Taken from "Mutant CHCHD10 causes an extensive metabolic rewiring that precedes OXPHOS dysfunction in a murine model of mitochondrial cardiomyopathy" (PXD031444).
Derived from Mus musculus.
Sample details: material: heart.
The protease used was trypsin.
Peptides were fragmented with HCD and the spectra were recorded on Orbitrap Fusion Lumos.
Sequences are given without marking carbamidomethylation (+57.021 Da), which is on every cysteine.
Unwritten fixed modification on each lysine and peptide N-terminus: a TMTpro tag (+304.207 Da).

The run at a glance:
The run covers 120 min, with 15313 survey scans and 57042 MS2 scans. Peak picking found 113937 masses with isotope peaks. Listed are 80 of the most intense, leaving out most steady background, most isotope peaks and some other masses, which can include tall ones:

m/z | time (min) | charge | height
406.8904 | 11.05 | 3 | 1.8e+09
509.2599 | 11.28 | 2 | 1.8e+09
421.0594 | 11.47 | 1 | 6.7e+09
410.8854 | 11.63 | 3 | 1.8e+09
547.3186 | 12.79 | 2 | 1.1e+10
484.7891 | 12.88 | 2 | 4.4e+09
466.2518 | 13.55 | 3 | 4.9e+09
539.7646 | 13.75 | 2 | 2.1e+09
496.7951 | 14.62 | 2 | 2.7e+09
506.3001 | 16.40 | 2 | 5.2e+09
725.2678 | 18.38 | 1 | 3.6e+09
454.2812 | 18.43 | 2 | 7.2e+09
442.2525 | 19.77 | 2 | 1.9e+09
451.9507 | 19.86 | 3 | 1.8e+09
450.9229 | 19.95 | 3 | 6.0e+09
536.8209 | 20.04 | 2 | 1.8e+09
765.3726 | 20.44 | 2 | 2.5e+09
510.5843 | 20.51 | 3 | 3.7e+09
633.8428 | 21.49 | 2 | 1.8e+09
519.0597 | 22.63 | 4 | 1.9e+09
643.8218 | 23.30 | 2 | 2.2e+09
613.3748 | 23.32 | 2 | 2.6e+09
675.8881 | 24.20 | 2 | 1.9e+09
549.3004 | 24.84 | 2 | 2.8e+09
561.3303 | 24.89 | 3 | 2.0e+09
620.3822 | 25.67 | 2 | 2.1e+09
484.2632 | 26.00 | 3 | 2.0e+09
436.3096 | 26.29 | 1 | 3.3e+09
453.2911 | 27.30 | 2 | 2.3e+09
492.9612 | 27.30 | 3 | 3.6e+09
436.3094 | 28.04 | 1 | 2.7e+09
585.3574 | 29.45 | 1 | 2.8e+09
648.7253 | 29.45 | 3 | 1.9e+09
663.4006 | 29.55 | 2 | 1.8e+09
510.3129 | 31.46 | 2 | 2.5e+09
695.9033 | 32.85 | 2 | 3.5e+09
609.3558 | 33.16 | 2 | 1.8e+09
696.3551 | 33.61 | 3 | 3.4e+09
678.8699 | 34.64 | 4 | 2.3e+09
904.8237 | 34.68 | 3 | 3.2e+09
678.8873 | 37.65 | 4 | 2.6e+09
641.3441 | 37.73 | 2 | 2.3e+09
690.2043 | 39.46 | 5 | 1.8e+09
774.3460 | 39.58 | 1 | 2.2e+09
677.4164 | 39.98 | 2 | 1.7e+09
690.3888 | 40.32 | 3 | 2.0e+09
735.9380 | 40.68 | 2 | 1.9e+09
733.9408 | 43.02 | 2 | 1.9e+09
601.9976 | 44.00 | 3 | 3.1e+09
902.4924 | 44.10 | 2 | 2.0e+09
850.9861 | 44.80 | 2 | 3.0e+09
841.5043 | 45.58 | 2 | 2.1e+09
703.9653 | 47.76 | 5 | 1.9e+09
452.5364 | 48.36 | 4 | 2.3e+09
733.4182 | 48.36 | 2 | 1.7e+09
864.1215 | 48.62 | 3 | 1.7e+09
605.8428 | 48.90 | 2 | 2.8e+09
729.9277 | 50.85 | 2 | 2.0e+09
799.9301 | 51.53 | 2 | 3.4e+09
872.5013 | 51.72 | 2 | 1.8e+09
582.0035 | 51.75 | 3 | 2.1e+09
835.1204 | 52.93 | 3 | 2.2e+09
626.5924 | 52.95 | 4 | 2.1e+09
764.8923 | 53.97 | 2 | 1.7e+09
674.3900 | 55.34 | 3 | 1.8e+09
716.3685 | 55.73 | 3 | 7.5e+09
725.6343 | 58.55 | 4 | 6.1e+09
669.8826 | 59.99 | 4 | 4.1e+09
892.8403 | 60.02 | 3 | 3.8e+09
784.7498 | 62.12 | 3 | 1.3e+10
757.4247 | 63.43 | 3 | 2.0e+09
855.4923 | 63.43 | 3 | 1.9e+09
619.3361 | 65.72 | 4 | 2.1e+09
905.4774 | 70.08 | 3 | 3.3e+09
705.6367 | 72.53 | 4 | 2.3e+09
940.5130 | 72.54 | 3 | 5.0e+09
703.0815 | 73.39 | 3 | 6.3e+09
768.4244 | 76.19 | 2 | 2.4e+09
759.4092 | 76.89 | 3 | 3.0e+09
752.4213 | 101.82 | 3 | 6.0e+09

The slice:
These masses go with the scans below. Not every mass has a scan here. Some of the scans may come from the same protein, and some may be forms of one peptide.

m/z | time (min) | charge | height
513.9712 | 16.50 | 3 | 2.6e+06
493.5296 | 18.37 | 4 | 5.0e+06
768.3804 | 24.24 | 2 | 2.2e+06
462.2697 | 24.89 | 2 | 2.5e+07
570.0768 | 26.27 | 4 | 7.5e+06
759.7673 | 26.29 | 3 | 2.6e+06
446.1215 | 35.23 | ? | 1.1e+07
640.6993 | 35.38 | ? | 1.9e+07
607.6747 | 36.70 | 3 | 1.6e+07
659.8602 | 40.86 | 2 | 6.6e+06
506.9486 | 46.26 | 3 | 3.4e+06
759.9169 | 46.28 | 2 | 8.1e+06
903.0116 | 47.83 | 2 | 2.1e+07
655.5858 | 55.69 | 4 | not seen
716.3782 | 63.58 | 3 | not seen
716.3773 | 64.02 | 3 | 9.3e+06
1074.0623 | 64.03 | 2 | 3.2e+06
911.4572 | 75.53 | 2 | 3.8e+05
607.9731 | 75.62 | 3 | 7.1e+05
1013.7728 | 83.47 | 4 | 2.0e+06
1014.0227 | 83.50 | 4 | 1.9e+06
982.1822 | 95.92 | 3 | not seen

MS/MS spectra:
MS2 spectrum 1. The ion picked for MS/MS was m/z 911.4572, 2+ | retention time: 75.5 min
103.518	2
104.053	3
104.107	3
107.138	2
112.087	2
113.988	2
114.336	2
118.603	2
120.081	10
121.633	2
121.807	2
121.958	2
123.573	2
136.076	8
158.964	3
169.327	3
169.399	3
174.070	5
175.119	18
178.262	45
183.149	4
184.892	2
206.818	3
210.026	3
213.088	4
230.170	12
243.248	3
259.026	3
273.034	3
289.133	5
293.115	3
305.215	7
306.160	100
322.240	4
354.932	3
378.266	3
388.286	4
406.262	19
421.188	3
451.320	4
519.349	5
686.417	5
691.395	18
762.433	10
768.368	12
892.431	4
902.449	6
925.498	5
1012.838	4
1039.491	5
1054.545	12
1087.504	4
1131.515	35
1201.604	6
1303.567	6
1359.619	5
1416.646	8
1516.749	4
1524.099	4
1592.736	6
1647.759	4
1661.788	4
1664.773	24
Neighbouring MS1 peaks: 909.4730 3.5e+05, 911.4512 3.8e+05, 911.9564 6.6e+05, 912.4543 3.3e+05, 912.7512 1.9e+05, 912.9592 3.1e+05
Candidate sequences: {"TLGDAYEFTVDMR": "99%"}
Protein: Heat shock protein beta-7 (Hspb7, P35385)
Matched peaks: [(175.119, "y1+"), (306.160, "y2+"), (421.188, "y3+"), (768.368, "y6+"), (1131.515, "y9+"), (1303.567, "y11+"), (1416.646, "y12+"), (406.262, "b1+"), (519.349, "b2+"), (691.395, "b4+"), (762.433, "b5+"), (925.498, "b6+"), (1054.545, "b7+"), (1201.604, "b8+"), (1516.749, "b11+"), (289.133, "y2-NH3+"), (378.266, "a1+"), (902.449, "precursor-H2O++"), (293.115, "YE internal"), (104.053, "imm M"), (112.087, "imm R-NH3"), (120.081, "imm F"), (136.076, "imm Y"), (305.215, "tag ion")]

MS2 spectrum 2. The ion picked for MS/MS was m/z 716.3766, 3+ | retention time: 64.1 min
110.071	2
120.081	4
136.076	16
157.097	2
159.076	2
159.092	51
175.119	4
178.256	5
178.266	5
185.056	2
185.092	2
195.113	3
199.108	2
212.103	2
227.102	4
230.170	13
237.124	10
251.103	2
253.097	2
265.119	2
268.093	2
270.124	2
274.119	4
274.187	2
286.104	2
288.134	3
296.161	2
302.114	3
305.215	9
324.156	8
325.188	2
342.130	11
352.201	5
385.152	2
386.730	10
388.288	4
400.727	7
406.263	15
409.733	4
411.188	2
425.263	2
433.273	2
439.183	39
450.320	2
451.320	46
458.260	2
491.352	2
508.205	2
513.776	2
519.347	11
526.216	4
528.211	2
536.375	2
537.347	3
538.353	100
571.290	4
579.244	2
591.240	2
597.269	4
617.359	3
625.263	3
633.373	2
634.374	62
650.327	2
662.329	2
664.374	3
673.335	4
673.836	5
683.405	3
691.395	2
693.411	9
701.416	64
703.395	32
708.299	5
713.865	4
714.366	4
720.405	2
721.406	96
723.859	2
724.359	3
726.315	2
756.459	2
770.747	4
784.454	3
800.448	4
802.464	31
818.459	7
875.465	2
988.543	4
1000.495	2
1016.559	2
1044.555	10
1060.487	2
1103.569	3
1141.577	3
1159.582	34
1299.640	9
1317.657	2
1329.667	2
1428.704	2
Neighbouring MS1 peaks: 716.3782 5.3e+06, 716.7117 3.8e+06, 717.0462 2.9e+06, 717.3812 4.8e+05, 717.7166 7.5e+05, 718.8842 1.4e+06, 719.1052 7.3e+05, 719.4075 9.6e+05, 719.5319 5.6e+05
Candidate sequences: {"TLDSPPEDWTYSK": "99%"}
Protein: NADH-cytochrome b5 reductase 1 (Cyb5r1, Q9DB73)
Matched peaks: [(451.320, "y1+"), (538.353, "y2+"), (701.416, "y3+"), (802.464, "y4+"), (988.543, "y5+"), (1103.569, "y6+"), (1329.667, "y8+"), (713.865, "y9++"), (406.263, "b1+"), (519.347, "b2+"), (634.374, "b3+"), (721.406, "b4+"), (818.459, "b5+"), (1044.555, "b7+"), (1159.582, "b8+"), (683.405, "y3-H2O+"), (784.454, "y4-H2O+"), (703.395, "b4-H2O+"), (800.448, "b5-H2O+"), (1141.577, "b8-H2O+"), (1428.704, "b10-H2O+"), (491.352, "a2+"), (693.411, "a4+"), (1016.559, "a7+"), (157.097, "SP-CO internal"), (185.092, "SP internal"), (195.113, "PP internal"), (199.108, "PE-CO internal"), (227.102, "PE internal"), (237.124, "TY-CO internal"), (251.103, "YS internal"), (265.119, "TY internal"), (270.124, "WT-H2O internal"), (274.119, "DW-CO internal"), (288.134, "WT internal"), (302.114, "DW internal"), (324.156, "PPE internal"), (342.130, "PED internal"), (411.188, "SPPE internal"), (439.183, "PPED internal"), (528.211, "PEDW internal"), (625.263, "PPEDW internal"), (726.315, "PPEDWT internal"), (136.076, "imm Y"), (159.092, "imm W"), (305.215, "tag ion"), (714.366, "y9++ isotope")]

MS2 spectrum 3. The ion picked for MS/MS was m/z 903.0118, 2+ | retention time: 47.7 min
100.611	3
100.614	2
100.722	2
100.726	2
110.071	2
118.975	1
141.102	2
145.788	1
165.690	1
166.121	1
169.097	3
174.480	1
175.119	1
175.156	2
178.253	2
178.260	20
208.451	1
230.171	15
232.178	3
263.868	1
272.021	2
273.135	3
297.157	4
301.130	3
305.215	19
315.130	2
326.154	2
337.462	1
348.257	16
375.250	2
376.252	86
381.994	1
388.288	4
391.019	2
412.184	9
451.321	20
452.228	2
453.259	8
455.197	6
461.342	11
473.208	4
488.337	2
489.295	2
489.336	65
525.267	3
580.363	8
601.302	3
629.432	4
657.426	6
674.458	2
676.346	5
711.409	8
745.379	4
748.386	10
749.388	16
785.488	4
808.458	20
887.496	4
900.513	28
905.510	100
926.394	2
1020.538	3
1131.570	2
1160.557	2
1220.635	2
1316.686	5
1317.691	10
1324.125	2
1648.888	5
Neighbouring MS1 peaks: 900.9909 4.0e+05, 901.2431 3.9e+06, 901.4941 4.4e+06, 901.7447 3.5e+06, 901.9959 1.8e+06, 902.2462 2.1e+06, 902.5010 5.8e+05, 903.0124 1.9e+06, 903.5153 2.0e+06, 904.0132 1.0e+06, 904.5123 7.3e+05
Candidate sequences: {"ALPAQDPPMEK": "99%"}
Protein: Heat shock protein beta-7 (Hspb7, P35385)
Matched peaks: [(451.321, "y1+"), (580.363, "y2+"), (711.409, "y3+"), (808.458, "y4+"), (905.510, "y5+"), (453.259, "y5++"), (1020.538, "y6+"), (1316.686, "y9+"), (376.252, "b1+"), (489.336, "b2+"), (657.426, "b4+"), (785.488, "b5+"), (900.513, "b6+"), (887.496, "y5-H2O+"), (1131.570, "y7-NH3+"), (348.257, "a1+"), (461.342, "a2+"), (629.432, "a4+"), (141.102, "PA-CO internal"), (169.097, "PA internal"), (297.157, "PAQ internal"), (315.130, "AQD internal"), (326.154, "PPM internal"), (412.184, "PAQD internal"), (455.197, "PPME internal"), (305.215, "tag ion")]

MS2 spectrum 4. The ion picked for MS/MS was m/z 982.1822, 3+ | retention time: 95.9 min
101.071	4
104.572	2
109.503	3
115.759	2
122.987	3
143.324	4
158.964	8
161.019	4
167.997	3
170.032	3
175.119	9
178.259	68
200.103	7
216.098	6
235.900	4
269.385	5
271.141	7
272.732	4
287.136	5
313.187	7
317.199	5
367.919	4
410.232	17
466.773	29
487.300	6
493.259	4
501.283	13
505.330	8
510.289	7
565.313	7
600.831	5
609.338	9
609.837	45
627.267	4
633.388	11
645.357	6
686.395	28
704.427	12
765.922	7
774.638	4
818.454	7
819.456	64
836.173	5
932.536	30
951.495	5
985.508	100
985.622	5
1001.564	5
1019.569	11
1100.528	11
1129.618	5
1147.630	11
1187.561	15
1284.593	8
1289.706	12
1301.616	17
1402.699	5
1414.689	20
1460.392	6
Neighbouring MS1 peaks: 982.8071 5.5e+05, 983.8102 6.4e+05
Candidate sequences: {"SLQADISQAAQIINSDPSDAQQALR": "99%"}
Protein: Lamina-associated polypeptide 2, isoforms alpha/zeta (Tmpo, Q61033)
Matched peaks: [(175.119, "y1+"), (487.300, "y4+"), (686.395, "y6+"), (985.508, "y9+"), (493.259, "y9++"), (1100.528, "y10+"), (1187.561, "y11+"), (1301.616, "y12+"), (1414.689, "y13+"), (505.330, "b2+"), (633.388, "b3+"), (704.427, "b4+"), (819.456, "b5+"), (932.536, "b6+"), (1019.569, "b7+"), (1147.630, "b8+"), (1289.706, "b10+"), (1284.593, "y12-NH3+"), (1001.564, "b7-H2O+"), (1129.618, "b8-H2O+"), (200.103, "QA internal"), (216.098, "SQ internal"), (271.141, "QAA internal"), (287.136, "SQA internal"), (313.187, "LQA internal"), (101.071, "imm Q")]

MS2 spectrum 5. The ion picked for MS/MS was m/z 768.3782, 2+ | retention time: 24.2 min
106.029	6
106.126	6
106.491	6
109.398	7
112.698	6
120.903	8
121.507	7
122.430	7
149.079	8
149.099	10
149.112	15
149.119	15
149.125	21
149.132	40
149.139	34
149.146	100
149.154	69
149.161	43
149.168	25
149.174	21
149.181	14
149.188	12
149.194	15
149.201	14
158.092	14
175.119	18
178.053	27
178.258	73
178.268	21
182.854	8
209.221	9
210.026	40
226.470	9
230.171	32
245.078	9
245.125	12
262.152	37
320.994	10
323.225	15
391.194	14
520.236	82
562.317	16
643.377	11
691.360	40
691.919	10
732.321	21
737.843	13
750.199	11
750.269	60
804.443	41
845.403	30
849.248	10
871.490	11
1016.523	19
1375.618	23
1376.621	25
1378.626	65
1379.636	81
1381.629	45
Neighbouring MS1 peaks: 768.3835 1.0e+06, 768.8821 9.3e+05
Candidate sequences: {"GAEELPDEESR": "99%"}
Protein: Coiled-coil domain-containing protein 93 (Ccdc93, Q7TQK5)
Matched peaks: [(175.119, "y1+"), (262.152, "y2+"), (391.194, "y3+"), (520.236, "y4+"), (732.321, "y6+"), (845.403, "y7+"), (562.317, "b3+"), (691.360, "b4+"), (804.443, "b5+"), (1016.523, "b7+"), (158.092, "y1-NH3+"), (245.125, "y2-NH3+")]

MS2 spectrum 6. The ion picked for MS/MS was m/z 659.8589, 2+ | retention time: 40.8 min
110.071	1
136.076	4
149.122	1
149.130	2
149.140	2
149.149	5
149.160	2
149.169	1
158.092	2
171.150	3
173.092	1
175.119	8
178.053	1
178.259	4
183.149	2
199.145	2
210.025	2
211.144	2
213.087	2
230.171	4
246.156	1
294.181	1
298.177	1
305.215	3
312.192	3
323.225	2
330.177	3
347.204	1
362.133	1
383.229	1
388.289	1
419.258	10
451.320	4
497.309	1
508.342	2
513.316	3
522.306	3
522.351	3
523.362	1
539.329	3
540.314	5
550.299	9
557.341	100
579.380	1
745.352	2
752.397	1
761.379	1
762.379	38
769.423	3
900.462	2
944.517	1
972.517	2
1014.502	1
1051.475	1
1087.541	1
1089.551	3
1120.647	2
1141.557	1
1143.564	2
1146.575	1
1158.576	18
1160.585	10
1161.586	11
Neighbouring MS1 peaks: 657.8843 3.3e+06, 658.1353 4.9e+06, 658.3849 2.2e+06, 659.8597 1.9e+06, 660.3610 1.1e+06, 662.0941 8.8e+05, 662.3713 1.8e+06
Candidate sequences: {"NMPDPITAR": "99%"}
Protein: Serine hydrolase RBBP9 (Rbbp9, O88851)
Matched peaks: [(175.119, "y1+"), (246.156, "y2+"), (347.204, "y3+"), (557.341, "y5+"), (769.423, "y7+"), (900.462, "y8+"), (419.258, "b1+"), (550.299, "b2+"), (762.379, "b4+"), (972.517, "b6+"), (158.092, "y1-NH3+"), (330.177, "y3-NH3+"), (539.329, "y5-H2O+"), (540.314, "y5-NH3+"), (752.397, "y7-NH3+"), (745.352, "b4-NH3+"), (522.306, "a2+"), (944.517, "a6+"), (173.092, "TA internal"), (183.149, "PI-CO internal"), (211.144, "PI internal"), (213.087, "PD internal"), (294.181, "PIT-H2O internal"), (312.192, "PIT internal"), (383.229, "PITA internal"), (305.215, "tag ion")]

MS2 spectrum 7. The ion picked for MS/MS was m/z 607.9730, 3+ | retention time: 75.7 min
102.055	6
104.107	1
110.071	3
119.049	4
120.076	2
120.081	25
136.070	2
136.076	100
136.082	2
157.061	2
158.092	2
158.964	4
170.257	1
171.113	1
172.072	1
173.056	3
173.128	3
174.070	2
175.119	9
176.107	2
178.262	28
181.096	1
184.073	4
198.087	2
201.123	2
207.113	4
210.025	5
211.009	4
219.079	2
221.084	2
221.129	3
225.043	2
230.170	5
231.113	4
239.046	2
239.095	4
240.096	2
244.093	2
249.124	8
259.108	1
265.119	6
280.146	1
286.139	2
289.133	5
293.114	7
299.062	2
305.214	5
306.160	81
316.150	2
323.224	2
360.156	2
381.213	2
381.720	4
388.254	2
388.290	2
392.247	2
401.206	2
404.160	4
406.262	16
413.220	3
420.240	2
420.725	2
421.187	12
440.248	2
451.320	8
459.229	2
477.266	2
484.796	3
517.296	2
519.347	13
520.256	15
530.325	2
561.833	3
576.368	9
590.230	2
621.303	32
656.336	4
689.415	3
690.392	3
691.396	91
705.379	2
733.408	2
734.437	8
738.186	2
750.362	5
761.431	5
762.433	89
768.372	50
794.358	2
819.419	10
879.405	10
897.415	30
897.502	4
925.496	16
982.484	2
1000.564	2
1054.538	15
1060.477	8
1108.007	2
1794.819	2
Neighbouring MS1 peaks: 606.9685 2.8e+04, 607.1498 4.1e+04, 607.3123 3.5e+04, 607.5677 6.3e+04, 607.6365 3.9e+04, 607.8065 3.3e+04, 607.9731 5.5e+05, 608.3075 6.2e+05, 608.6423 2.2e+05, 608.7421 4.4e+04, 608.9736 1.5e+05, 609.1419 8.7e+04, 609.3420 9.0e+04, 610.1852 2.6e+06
The same neutral mass as scan 1, at another charge and at about the same time. The peaks in common include scan 1's b4+, b5+, b6+, b7+, y1+, y2+, y3+ and y6+.
Candidate sequences: {"TLGDAYEFTVDMR": "99%"}
Protein: Heat shock protein beta-7 (Hspb7, P35385)
Matched peaks: [(175.119, "y1+"), (306.160, "y2+"), (421.187, "y3+"), (520.256, "y4+"), (621.303, "y5+"), (768.372, "y6+"), (897.415, "y7+"), (1060.477, "y8+"), (406.262, "b1+"), (519.347, "b2+"), (576.368, "b3+"), (691.396, "b4+"), (762.433, "b5+"), (925.496, "b6+"), (1054.538, "b7+"), (158.092, "y1-NH3+"), (289.133, "y2-NH3+"), (404.160, "y3-NH3+"), (750.362, "y6-H2O+"), (879.405, "y7-H2O+"), (734.437, "a5+"), (897.502, "a6+"), (171.113, "LG internal"), (173.056, "GD internal"), (173.128, "TV-CO internal"), (201.123, "TV internal"), (221.129, "FT-CO internal"), (231.113, "FT-H2O internal"), (244.093, "GDA internal"), (249.124, "FT internal"), (265.119, "YE-CO internal"), (286.139, "LGD internal"), (293.114, "YE internal"), (316.150, "TVD internal"), (102.055, "imm E"), (120.081, "imm F"), (136.076, "imm Y"), (305.214, "tag ion")]

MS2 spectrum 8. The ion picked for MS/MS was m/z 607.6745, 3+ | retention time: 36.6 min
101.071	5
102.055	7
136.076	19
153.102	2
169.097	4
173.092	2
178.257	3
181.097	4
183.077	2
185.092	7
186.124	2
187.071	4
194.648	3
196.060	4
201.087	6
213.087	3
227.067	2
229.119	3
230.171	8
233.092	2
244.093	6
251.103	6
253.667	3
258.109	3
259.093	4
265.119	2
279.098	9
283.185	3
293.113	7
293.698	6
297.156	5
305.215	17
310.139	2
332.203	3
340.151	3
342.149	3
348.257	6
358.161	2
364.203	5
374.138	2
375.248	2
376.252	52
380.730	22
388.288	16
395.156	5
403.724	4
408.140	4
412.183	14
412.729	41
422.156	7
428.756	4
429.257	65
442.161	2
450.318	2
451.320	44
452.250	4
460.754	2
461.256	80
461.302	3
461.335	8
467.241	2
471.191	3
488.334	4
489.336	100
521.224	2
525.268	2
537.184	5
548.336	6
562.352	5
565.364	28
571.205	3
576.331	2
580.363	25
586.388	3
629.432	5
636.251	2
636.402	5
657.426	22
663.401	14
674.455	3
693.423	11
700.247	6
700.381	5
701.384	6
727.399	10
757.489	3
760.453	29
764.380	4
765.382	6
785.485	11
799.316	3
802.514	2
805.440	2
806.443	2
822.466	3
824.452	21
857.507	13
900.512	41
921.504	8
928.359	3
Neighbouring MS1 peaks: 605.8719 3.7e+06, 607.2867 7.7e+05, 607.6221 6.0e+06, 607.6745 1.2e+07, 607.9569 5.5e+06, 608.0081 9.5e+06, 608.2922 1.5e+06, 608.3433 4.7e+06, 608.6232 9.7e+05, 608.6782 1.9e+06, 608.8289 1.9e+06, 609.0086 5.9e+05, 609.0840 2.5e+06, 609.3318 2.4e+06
Compared with scan 3, this peptide measures about 15.99 Da heavier. The peaks in common include scan 3's b1+, b2+, b4+, b5+, b6+, y1+ and y2+. Moved by the same mass, divided by the ion's charge: scan 3's y3+ to 727.399, y4+ to 824.452, y5+ to 921.504, y5++ to 461.256.
Candidate sequences: {"ALPAQDPPM(+15.99)EK": "99%"}
Protein: Heat shock protein beta-7 (Hspb7, P35385)
Matched peaks: [(451.320, "y1+"), (580.363, "y2+"), (727.399, "y3+"), (364.203, "y3++"), (824.452, "y4+"), (412.729, "y4++"), (921.504, "y5+"), (461.256, "y5++"), (376.252, "b1+"), (489.336, "b2+"), (586.388, "b3+"), (657.426, "b4+"), (785.485, "b5+"), (900.512, "b6+"), (562.352, "y2-H2O+"), (663.401, "y3-CH4SO+"), (332.203, "y3-CH4SO++"), (760.453, "y4-CH4SO+"), (806.443, "y4-H2O+"), (380.730, "y4-CH4SO++"), (403.724, "y4-H2O++"), (857.507, "y5-CH4SO+"), (429.257, "y5-CH4SO++"), (452.250, "y5-H2O++"), (348.257, "a1+"), (629.432, "a4+"), (757.489, "a5+"), (169.097, "PA internal"), (185.092, "DP-CO internal"), (213.087, "DP internal"), (244.093, "QD internal"), (297.156, "PAQ internal"), (310.139, "DPP internal"), (342.149, "PPM(+15.99) internal"), (374.138, "PM(+15.99)E internal"), (412.183, "PAQD internal"), (471.191, "PPM(+15.99)E internal"), (101.071, "imm Q"), (102.055, "imm E"), (305.215, "tag ion")]

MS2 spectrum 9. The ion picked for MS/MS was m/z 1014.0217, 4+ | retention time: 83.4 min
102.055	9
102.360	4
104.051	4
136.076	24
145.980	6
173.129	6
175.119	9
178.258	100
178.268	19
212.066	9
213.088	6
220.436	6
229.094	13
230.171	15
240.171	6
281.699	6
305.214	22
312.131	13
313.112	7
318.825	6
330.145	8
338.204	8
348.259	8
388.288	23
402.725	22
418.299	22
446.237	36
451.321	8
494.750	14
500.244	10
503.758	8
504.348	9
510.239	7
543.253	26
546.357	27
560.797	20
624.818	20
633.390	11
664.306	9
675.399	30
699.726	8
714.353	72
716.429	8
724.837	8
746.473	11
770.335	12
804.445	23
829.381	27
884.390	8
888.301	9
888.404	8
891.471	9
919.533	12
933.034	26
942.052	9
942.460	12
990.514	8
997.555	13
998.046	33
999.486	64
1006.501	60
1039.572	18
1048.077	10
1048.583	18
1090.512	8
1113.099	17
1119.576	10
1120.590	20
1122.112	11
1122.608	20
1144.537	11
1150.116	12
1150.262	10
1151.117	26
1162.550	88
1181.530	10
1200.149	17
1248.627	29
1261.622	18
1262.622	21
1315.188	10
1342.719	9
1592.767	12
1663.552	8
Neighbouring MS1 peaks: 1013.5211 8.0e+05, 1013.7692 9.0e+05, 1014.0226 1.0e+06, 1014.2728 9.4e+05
Candidate sequences: {"LQEESDLELAKETFGVNNTVYGIDAM(+15.99)NPSSR selected as M+1": "85%"}
Protein: Eukaryotic translation initiation factor 3 subunit J-A (Eif3j1, Q3UGC7) (or a close relative)
Matched peaks: [(175.119, "y1+"), (446.237, "y4+"), (418.299, "b1+"), (546.357, "b2+"), (675.399, "b3+"), (804.445, "b4+"), (891.471, "b5+"), (1006.501, "b6+"), (1119.576, "b7+"), (1248.627, "b8+"), (933.034, "b11++"), (997.555, "b12++"), (1048.077, "b13++"), (1150.116, "b15++"), (543.253, "y5-NH3+"), (714.353, "y7-CH4SO+"), (829.381, "y8-CH4SO+"), (942.460, "y9-CH4SO+"), (999.486, "y10-CH4SO+"), (1162.550, "y11-CH4SO+"), (1261.622, "y12-CH4SO+"), (1039.572, "b13-NH3++"), (1113.099, "b14-NH3++"), (633.390, "AKE internal"), (746.473, "ELAK internal"), (102.055, "imm E"), (104.051, "imm M"), (136.076, "imm Y"), (305.214, "tag ion"), (1048.583, "b13++ isotope"), (1262.622, "y12-CH4SO+ isotope")]

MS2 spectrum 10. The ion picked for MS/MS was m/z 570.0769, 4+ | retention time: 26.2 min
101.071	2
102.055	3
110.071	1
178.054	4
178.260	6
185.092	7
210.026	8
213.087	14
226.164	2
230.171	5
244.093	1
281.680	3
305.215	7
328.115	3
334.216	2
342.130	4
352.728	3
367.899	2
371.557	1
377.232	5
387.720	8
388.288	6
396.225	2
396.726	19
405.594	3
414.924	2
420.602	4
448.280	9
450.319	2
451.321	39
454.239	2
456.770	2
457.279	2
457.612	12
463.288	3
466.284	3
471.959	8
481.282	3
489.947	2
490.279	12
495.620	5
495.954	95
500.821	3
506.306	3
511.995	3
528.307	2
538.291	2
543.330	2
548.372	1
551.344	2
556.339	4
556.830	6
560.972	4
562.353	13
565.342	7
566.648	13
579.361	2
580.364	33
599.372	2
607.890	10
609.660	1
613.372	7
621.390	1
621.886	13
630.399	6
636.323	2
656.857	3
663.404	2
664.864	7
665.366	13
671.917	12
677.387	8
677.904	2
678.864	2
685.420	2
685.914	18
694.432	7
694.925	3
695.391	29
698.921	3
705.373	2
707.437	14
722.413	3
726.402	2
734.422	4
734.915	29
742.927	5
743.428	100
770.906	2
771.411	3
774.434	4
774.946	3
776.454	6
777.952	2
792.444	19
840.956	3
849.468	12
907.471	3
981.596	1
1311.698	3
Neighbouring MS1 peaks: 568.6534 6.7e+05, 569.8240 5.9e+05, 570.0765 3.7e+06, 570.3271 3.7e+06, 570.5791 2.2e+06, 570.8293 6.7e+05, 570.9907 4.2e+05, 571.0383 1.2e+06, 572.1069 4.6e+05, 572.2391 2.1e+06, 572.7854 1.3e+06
Candidate sequences: {"SRRPQVTLQDPDEK": "99%"}
Protein: NADH-cytochrome b5 reductase 1 (Cyb5r1, Q9DB73)
Matched peaks: [(451.321, "y1+"), (226.164, "y1++"), (580.364, "y2+"), (695.391, "y3+"), (792.444, "y4+"), (396.726, "y4++"), (907.471, "y5+"), (454.239, "y5++"), (352.728, "b3++"), (565.342, "b7++"), (377.232, "b7+++"), (621.886, "b8++"), (414.924, "b8+++"), (685.914, "b9++"), (457.612, "b9+++"), (743.428, "b10++"), (495.954, "b10+++"), (528.307, "b11+++"), (849.468, "b12++"), (566.648, "b12+++"), (609.660, "b13+++"), (562.353, "y2-H2O+"), (281.680, "y2-H2O++"), (677.387, "y3-H2O+"), (774.434, "y4-H2O+"), (387.720, "y4-H2O++"), (456.770, "b5-NH3++"), (506.306, "b6-NH3++"), (556.339, "b7-H2O++"), (556.830, "b7-NH3++"), (613.372, "b8-NH3++"), (734.422, "b10-H2O++"), (734.915, "b10-NH3++"), (840.956, "b12-NH3++"), (185.092, "DP-CO internal"), (213.087, "DP internal"), (244.093, "QD internal"), (328.115, "DPD internal"), (342.130, "PDE internal"), (101.071, "imm Q"), (102.055, "imm E"), (305.215, "tag ion")]

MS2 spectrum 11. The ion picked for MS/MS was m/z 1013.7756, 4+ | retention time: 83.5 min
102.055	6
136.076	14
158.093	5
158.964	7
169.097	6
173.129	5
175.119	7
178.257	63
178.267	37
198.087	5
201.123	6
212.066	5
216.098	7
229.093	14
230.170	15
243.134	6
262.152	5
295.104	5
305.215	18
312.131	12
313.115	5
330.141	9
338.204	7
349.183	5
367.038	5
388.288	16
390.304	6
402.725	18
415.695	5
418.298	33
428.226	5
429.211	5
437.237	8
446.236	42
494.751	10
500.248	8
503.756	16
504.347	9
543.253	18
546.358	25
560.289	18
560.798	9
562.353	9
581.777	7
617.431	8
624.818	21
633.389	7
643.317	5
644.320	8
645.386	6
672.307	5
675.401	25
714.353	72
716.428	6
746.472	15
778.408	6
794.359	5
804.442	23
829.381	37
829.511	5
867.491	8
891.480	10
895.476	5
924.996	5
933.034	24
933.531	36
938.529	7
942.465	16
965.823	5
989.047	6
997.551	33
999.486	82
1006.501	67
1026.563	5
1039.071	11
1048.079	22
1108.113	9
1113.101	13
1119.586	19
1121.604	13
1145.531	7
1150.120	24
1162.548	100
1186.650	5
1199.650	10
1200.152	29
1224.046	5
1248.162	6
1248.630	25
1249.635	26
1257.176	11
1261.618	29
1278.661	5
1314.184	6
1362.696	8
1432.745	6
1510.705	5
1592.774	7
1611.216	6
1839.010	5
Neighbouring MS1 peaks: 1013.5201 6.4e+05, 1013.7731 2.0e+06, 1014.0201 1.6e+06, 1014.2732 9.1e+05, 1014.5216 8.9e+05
Candidate sequences: {"LQEESDLELAKETFGVNNTVYGIDAM(+15.99)NPSSR": "85%"}
Protein: Eukaryotic translation initiation factor 3 subunit J-A (Eif3j1, Q3UGC7) (or a close relative)
Matched peaks: [(175.119, "y1+"), (262.152, "y2+"), (349.183, "y3+"), (446.236, "y4+"), (418.298, "b1+"), (546.358, "b2+"), (675.401, "b3+"), (804.442, "b4+"), (891.480, "b5+"), (1006.501, "b6+"), (1119.586, "b7+"), (1248.630, "b8+"), (1432.745, "b10+"), (933.034, "b11++"), (997.551, "b12++"), (1048.079, "b13++"), (1121.604, "b14++"), (1150.120, "b15++"), (1199.650, "b16++"), (158.093, "y1-NH3+"), (428.226, "y4-H2O+"), (429.211, "y4-NH3+"), (543.253, "y5-NH3+"), (643.317, "y6-CH4SO+"), (714.353, "y7-CH4SO+"), (829.381, "y8-CH4SO+"), (942.465, "y9-CH4SO+"), (999.486, "y10-CH4SO+"), (1162.548, "y11-CH4SO+"), (1261.618, "y12-CH4SO+"), (989.047, "b12-NH3++"), (1039.071, "b13-H2O++"), (1113.101, "b14-NH3++"), (1248.162, "b17-NH3++"), (390.304, "a1+"), (312.131, "NNT-H2O internal"), (330.141, "NNT internal"), (617.431, "LAK internal"), (633.389, "AKE internal"), (746.472, "ELAK internal"), (102.055, "imm E"), (136.076, "imm Y"), (305.215, "tag ion"), (933.531, "b11++ isotope"), (1200.152, "b16++ isotope"), (1249.635, "b8+ isotope")]

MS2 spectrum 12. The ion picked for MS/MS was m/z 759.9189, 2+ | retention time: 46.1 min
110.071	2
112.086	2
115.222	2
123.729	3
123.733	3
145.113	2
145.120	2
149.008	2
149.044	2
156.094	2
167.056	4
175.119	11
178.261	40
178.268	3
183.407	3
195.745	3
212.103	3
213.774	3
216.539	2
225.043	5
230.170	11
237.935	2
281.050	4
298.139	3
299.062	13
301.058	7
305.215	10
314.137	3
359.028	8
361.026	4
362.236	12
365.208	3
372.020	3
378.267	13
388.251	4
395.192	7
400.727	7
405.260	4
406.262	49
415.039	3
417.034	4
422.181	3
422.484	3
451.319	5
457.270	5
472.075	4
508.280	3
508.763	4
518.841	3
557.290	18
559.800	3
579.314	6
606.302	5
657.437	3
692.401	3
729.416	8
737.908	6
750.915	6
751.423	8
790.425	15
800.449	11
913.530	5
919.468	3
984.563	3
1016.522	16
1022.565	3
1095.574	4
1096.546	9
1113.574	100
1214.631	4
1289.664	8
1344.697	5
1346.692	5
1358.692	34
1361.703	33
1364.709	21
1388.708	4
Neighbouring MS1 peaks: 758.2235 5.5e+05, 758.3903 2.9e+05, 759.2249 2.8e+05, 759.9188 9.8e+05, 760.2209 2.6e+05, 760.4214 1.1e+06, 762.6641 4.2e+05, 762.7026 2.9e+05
Candidate sequences: {"TPPEAIALCSR": "99%"}
Protein: Glycogen synthase kinase-3 beta (Gsk3b, Q9WV60)
Matched peaks: [(175.119, "y1+"), (422.181, "y3+"), (606.302, "y5+"), (790.425, "y7+"), (919.468, "y8+"), (1016.522, "y9+"), (508.763, "y9++"), (1113.574, "y10+"), (557.290, "y10++"), (406.262, "b1+"), (729.416, "b4+"), (800.449, "b5+"), (913.530, "b6+"), (984.563, "b7+"), (1096.546, "y10-NH3+"), (378.267, "a1+"), (750.915, "precursor-H2O++"), (298.139, "PEA internal"), (395.192, "PPEA internal"), (508.280, "PPEAI internal"), (579.314, "PPEAIA internal"), (112.086, "imm R-NH3"), (305.215, "tag ion"), (751.423, "precursor-H2O++ isotope")]

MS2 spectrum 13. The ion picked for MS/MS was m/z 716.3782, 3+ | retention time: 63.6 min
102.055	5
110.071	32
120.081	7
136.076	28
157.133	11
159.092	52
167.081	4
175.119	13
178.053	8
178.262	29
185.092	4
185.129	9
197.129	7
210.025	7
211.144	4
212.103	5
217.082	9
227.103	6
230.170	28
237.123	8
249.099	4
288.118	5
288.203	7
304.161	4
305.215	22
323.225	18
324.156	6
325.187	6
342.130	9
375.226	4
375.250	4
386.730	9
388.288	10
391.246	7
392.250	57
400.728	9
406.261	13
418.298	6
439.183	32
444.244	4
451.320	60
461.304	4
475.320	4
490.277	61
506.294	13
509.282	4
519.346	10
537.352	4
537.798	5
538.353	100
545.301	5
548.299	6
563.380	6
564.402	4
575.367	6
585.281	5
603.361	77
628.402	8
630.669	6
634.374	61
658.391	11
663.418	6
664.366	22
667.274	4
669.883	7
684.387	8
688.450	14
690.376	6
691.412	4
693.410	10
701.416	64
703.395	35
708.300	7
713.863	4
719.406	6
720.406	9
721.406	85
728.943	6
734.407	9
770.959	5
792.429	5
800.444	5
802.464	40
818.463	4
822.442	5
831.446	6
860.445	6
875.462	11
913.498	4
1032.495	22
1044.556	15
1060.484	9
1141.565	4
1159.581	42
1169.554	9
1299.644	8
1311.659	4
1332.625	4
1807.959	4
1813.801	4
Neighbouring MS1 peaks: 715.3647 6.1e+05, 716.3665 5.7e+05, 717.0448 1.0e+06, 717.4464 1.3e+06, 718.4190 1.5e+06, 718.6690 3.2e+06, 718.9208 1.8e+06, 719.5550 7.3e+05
The same precursor as scan 2. Recurring here: scan 2's b5+, b7+, b8+, y1+, y2+, y3+, y4+ and y9++.
Candidate sequences: {"TLDSPPEDWTYSK": "99%"}
Protein: NADH-cytochrome b5 reductase 1 (Cyb5r1, Q9DB73)
Matched peaks: [(451.320, "y1+"), (538.353, "y2+"), (701.416, "y3+"), (802.464, "y4+"), (713.863, "y9++"), (406.261, "b1+"), (519.346, "b2+"), (634.374, "b3+"), (721.406, "b4+"), (818.463, "b5+"), (1044.556, "b7+"), (1159.581, "b8+"), (684.387, "y3-NH3+"), (1311.659, "y8-H2O+"), (703.395, "b4-H2O+"), (800.444, "b5-H2O+"), (1141.565, "b8-H2O+"), (693.410, "a4+"), (167.081, "SP-H2O internal"), (185.092, "SP internal"), (227.103, "PE internal"), (324.156, "PPE internal"), (342.130, "PED internal"), (439.183, "PPED internal"), (102.055, "imm E"), (136.076, "imm Y"), (159.092, "imm W"), (305.215, "tag ion")]

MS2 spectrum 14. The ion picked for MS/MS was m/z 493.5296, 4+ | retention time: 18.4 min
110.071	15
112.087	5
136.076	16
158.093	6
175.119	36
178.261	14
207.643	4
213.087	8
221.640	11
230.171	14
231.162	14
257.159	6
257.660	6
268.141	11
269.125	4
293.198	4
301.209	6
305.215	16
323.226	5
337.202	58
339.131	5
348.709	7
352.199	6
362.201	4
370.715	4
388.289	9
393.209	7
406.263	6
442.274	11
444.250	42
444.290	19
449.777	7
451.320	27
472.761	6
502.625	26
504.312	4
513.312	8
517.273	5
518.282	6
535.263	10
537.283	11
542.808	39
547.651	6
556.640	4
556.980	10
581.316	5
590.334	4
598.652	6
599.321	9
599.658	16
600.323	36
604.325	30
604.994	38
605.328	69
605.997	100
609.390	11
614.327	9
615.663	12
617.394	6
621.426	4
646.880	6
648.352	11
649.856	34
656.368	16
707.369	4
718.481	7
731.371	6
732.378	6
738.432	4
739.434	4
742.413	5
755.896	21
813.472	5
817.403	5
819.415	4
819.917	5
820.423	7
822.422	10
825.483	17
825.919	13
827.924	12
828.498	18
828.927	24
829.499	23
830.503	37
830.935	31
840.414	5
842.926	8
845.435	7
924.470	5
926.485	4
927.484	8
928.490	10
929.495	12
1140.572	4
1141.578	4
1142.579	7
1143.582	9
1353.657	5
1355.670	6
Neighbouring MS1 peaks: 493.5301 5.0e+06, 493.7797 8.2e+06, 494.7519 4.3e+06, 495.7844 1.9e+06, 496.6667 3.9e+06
Candidate sequences: {"RPDVDGEKYQR": "99%"}
Protein: Small ribosomal subunit protein bS1m (Mrps28, Q9CY16)
Matched peaks: [(175.119, "y1+"), (449.777, "y4++"), (542.808, "y6++"), (600.323, "y7++"), (649.856, "y8++"), (707.369, "y9++"), (755.896, "y10++"), (231.162, "b1++"), (337.202, "b3++"), (444.250, "b5++"), (472.761, "b6++"), (537.283, "b7++"), (502.625, "b8+++"), (556.980, "b9+++"), (158.093, "y1-NH3+"), (656.368, "b3-NH3+"), (927.484, "b6-NH3+"), (112.087, "imm R-NH3"), (136.076, "imm Y"), (305.215, "tag ion")]

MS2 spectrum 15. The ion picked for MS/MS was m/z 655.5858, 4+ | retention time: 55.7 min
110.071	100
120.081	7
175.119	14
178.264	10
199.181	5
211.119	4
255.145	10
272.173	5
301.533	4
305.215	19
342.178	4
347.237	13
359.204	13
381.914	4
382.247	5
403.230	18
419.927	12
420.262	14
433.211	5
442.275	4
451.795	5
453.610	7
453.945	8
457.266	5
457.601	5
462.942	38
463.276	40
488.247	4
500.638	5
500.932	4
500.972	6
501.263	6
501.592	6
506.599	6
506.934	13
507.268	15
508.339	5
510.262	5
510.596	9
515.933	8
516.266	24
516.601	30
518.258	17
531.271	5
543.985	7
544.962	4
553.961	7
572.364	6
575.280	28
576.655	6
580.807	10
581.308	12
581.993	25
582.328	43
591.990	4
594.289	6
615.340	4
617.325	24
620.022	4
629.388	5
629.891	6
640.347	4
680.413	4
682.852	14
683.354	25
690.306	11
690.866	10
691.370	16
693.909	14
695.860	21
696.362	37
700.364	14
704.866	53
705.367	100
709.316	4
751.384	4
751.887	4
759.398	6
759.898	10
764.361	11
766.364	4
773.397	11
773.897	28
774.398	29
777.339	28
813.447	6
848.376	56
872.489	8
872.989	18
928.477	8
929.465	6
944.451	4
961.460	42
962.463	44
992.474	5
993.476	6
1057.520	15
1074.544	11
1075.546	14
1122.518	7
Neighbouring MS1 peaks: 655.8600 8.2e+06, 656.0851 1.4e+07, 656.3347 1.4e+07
Candidate sequences: {"CEDRPVVFTHLLASDSESPR": "99%"}
Protein: UPF0598 protein C8orf82 homolog (Q8VE95)
Matched peaks: [(175.119, "y1+"), (272.173, "y2+"), (359.204, "y3+"), (488.247, "y4+"), (575.280, "y5+"), (690.306, "y6+"), (777.339, "y7+"), (848.376, "y8+"), (961.460, "y9+"), (1074.544, "y10+"), (507.268, "y18++++"), (594.289, "b2+"), (709.316, "b3+"), (433.211, "b4++"), (962.463, "b5+"), (531.271, "b6++"), (580.807, "b7++"), (704.866, "b9++"), (773.397, "b10++"), (515.933, "b10+++"), (255.145, "y2-NH3+"), (342.178, "y3-NH3+"), (1057.520, "y10-NH3+"), (944.451, "b5-H2O+"), (695.860, "b9-H2O++"), (110.071, "imm H"), (120.081, "imm F"), (305.215, "tag ion"), (581.308, "b7++ isotope"), (1075.546, "y10+ isotope")]

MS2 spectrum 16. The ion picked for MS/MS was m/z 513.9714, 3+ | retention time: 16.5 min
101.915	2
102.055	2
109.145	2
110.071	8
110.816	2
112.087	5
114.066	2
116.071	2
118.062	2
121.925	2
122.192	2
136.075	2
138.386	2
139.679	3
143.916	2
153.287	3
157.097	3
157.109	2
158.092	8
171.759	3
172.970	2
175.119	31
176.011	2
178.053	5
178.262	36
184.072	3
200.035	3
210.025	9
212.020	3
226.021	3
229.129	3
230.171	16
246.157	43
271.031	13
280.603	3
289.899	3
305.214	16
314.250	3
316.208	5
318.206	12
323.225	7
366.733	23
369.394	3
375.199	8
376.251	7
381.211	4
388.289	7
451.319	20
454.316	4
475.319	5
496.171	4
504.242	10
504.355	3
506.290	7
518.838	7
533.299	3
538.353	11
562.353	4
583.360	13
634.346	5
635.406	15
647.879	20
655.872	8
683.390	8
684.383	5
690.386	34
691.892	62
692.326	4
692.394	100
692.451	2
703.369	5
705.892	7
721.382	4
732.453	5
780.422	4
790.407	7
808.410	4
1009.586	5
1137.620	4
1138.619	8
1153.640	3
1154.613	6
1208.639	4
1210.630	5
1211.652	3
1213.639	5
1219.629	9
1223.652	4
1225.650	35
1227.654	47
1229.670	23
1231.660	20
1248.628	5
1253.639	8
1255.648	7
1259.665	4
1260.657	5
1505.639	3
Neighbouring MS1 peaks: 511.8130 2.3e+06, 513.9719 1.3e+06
Candidate sequences: {"AVKEEEAR": "99%"}
Protein: Ras-related protein Rab-27A (Rab27a, Q9ERI2)
Matched peaks: [(175.119, "y1+"), (246.157, "y2+"), (375.199, "y3+"), (504.242, "y4+"), (533.299, "y6++"), (376.251, "b1+"), (475.319, "b2+"), (454.316, "b3++"), (518.838, "b4++"), (583.360, "b5++"), (647.879, "b6++"), (683.390, "b7++"), (157.109, "y1-H2O+"), (158.092, "y1-NH3+"), (229.129, "y2-NH3+"), (102.055, "imm E"), (112.087, "imm R-NH3"), (305.214, "tag ion")]

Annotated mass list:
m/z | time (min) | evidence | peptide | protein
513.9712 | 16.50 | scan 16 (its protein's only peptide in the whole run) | AVKEEEAR | Rab27a (rests on one peptide)
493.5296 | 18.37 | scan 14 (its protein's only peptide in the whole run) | RPDVDGEKYQR | Mrps28 (rests on one peptide)
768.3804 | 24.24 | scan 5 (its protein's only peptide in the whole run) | GAEELPDEESR | Ccdc93 (rests on one peptide)
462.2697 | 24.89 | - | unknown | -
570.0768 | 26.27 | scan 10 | SRRPQVTLQDPDEK | Cyb5r1
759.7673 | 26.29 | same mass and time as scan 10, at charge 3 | SRRPQVTLQDPDEK | Cyb5r1
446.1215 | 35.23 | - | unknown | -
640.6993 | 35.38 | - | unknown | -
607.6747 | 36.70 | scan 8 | ALPAQDPPM(+15.99)EK | Hspb7
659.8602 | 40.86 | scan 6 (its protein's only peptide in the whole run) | NMPDPITAR | Rbbp9 (rests on one peptide)
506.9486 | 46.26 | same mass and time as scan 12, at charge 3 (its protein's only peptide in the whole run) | TPPEAIALCSR | Gsk3b (rests on one peptide)
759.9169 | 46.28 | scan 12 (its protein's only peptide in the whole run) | TPPEAIALCSR | Gsk3b (rests on one peptide)
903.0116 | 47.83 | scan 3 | ALPAQDPPMEK | Hspb7
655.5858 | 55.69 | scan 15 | CEDRPVVFTHLLASDSESPR | UPF0598 protein C8orf82 homolog (Q8VE95)
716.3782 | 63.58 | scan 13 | TLDSPPEDWTYSK | Cyb5r1
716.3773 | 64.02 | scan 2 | TLDSPPEDWTYSK | Cyb5r1
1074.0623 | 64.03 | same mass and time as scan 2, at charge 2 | TLDSPPEDWTYSK | Cyb5r1
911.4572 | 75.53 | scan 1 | TLGDAYEFTVDMR | Hspb7
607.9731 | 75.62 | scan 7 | TLGDAYEFTVDMR | Hspb7
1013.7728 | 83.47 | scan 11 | LQEESDLELAKETFGVNNTVYGIDAM(+15.99)NPSSR | Eif3j1 (or a close relative)
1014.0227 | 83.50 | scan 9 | LQEESDLELAKETFGVNNTVYGIDAM(+15.99)NPSSR selected as M+1 | Eif3j1 (or a close relative)
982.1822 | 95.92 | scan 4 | SLQADISQAAQIINSDPSDAQQALR | Tmpo

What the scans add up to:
- Scans 1, 3, 7 and 8: 2 peptides of Heat shock protein beta-7 (Hspb7, P35385). These scans cover residues 32-42 and 76-88 of its 169 residues.
- Scans 2, 10 and 13: 2 peptides of NADH-cytochrome b5 reductase 1 (Cyb5r1, Q9DB73). These scans cover residues 33-46 and 242-254 of its 305 residues.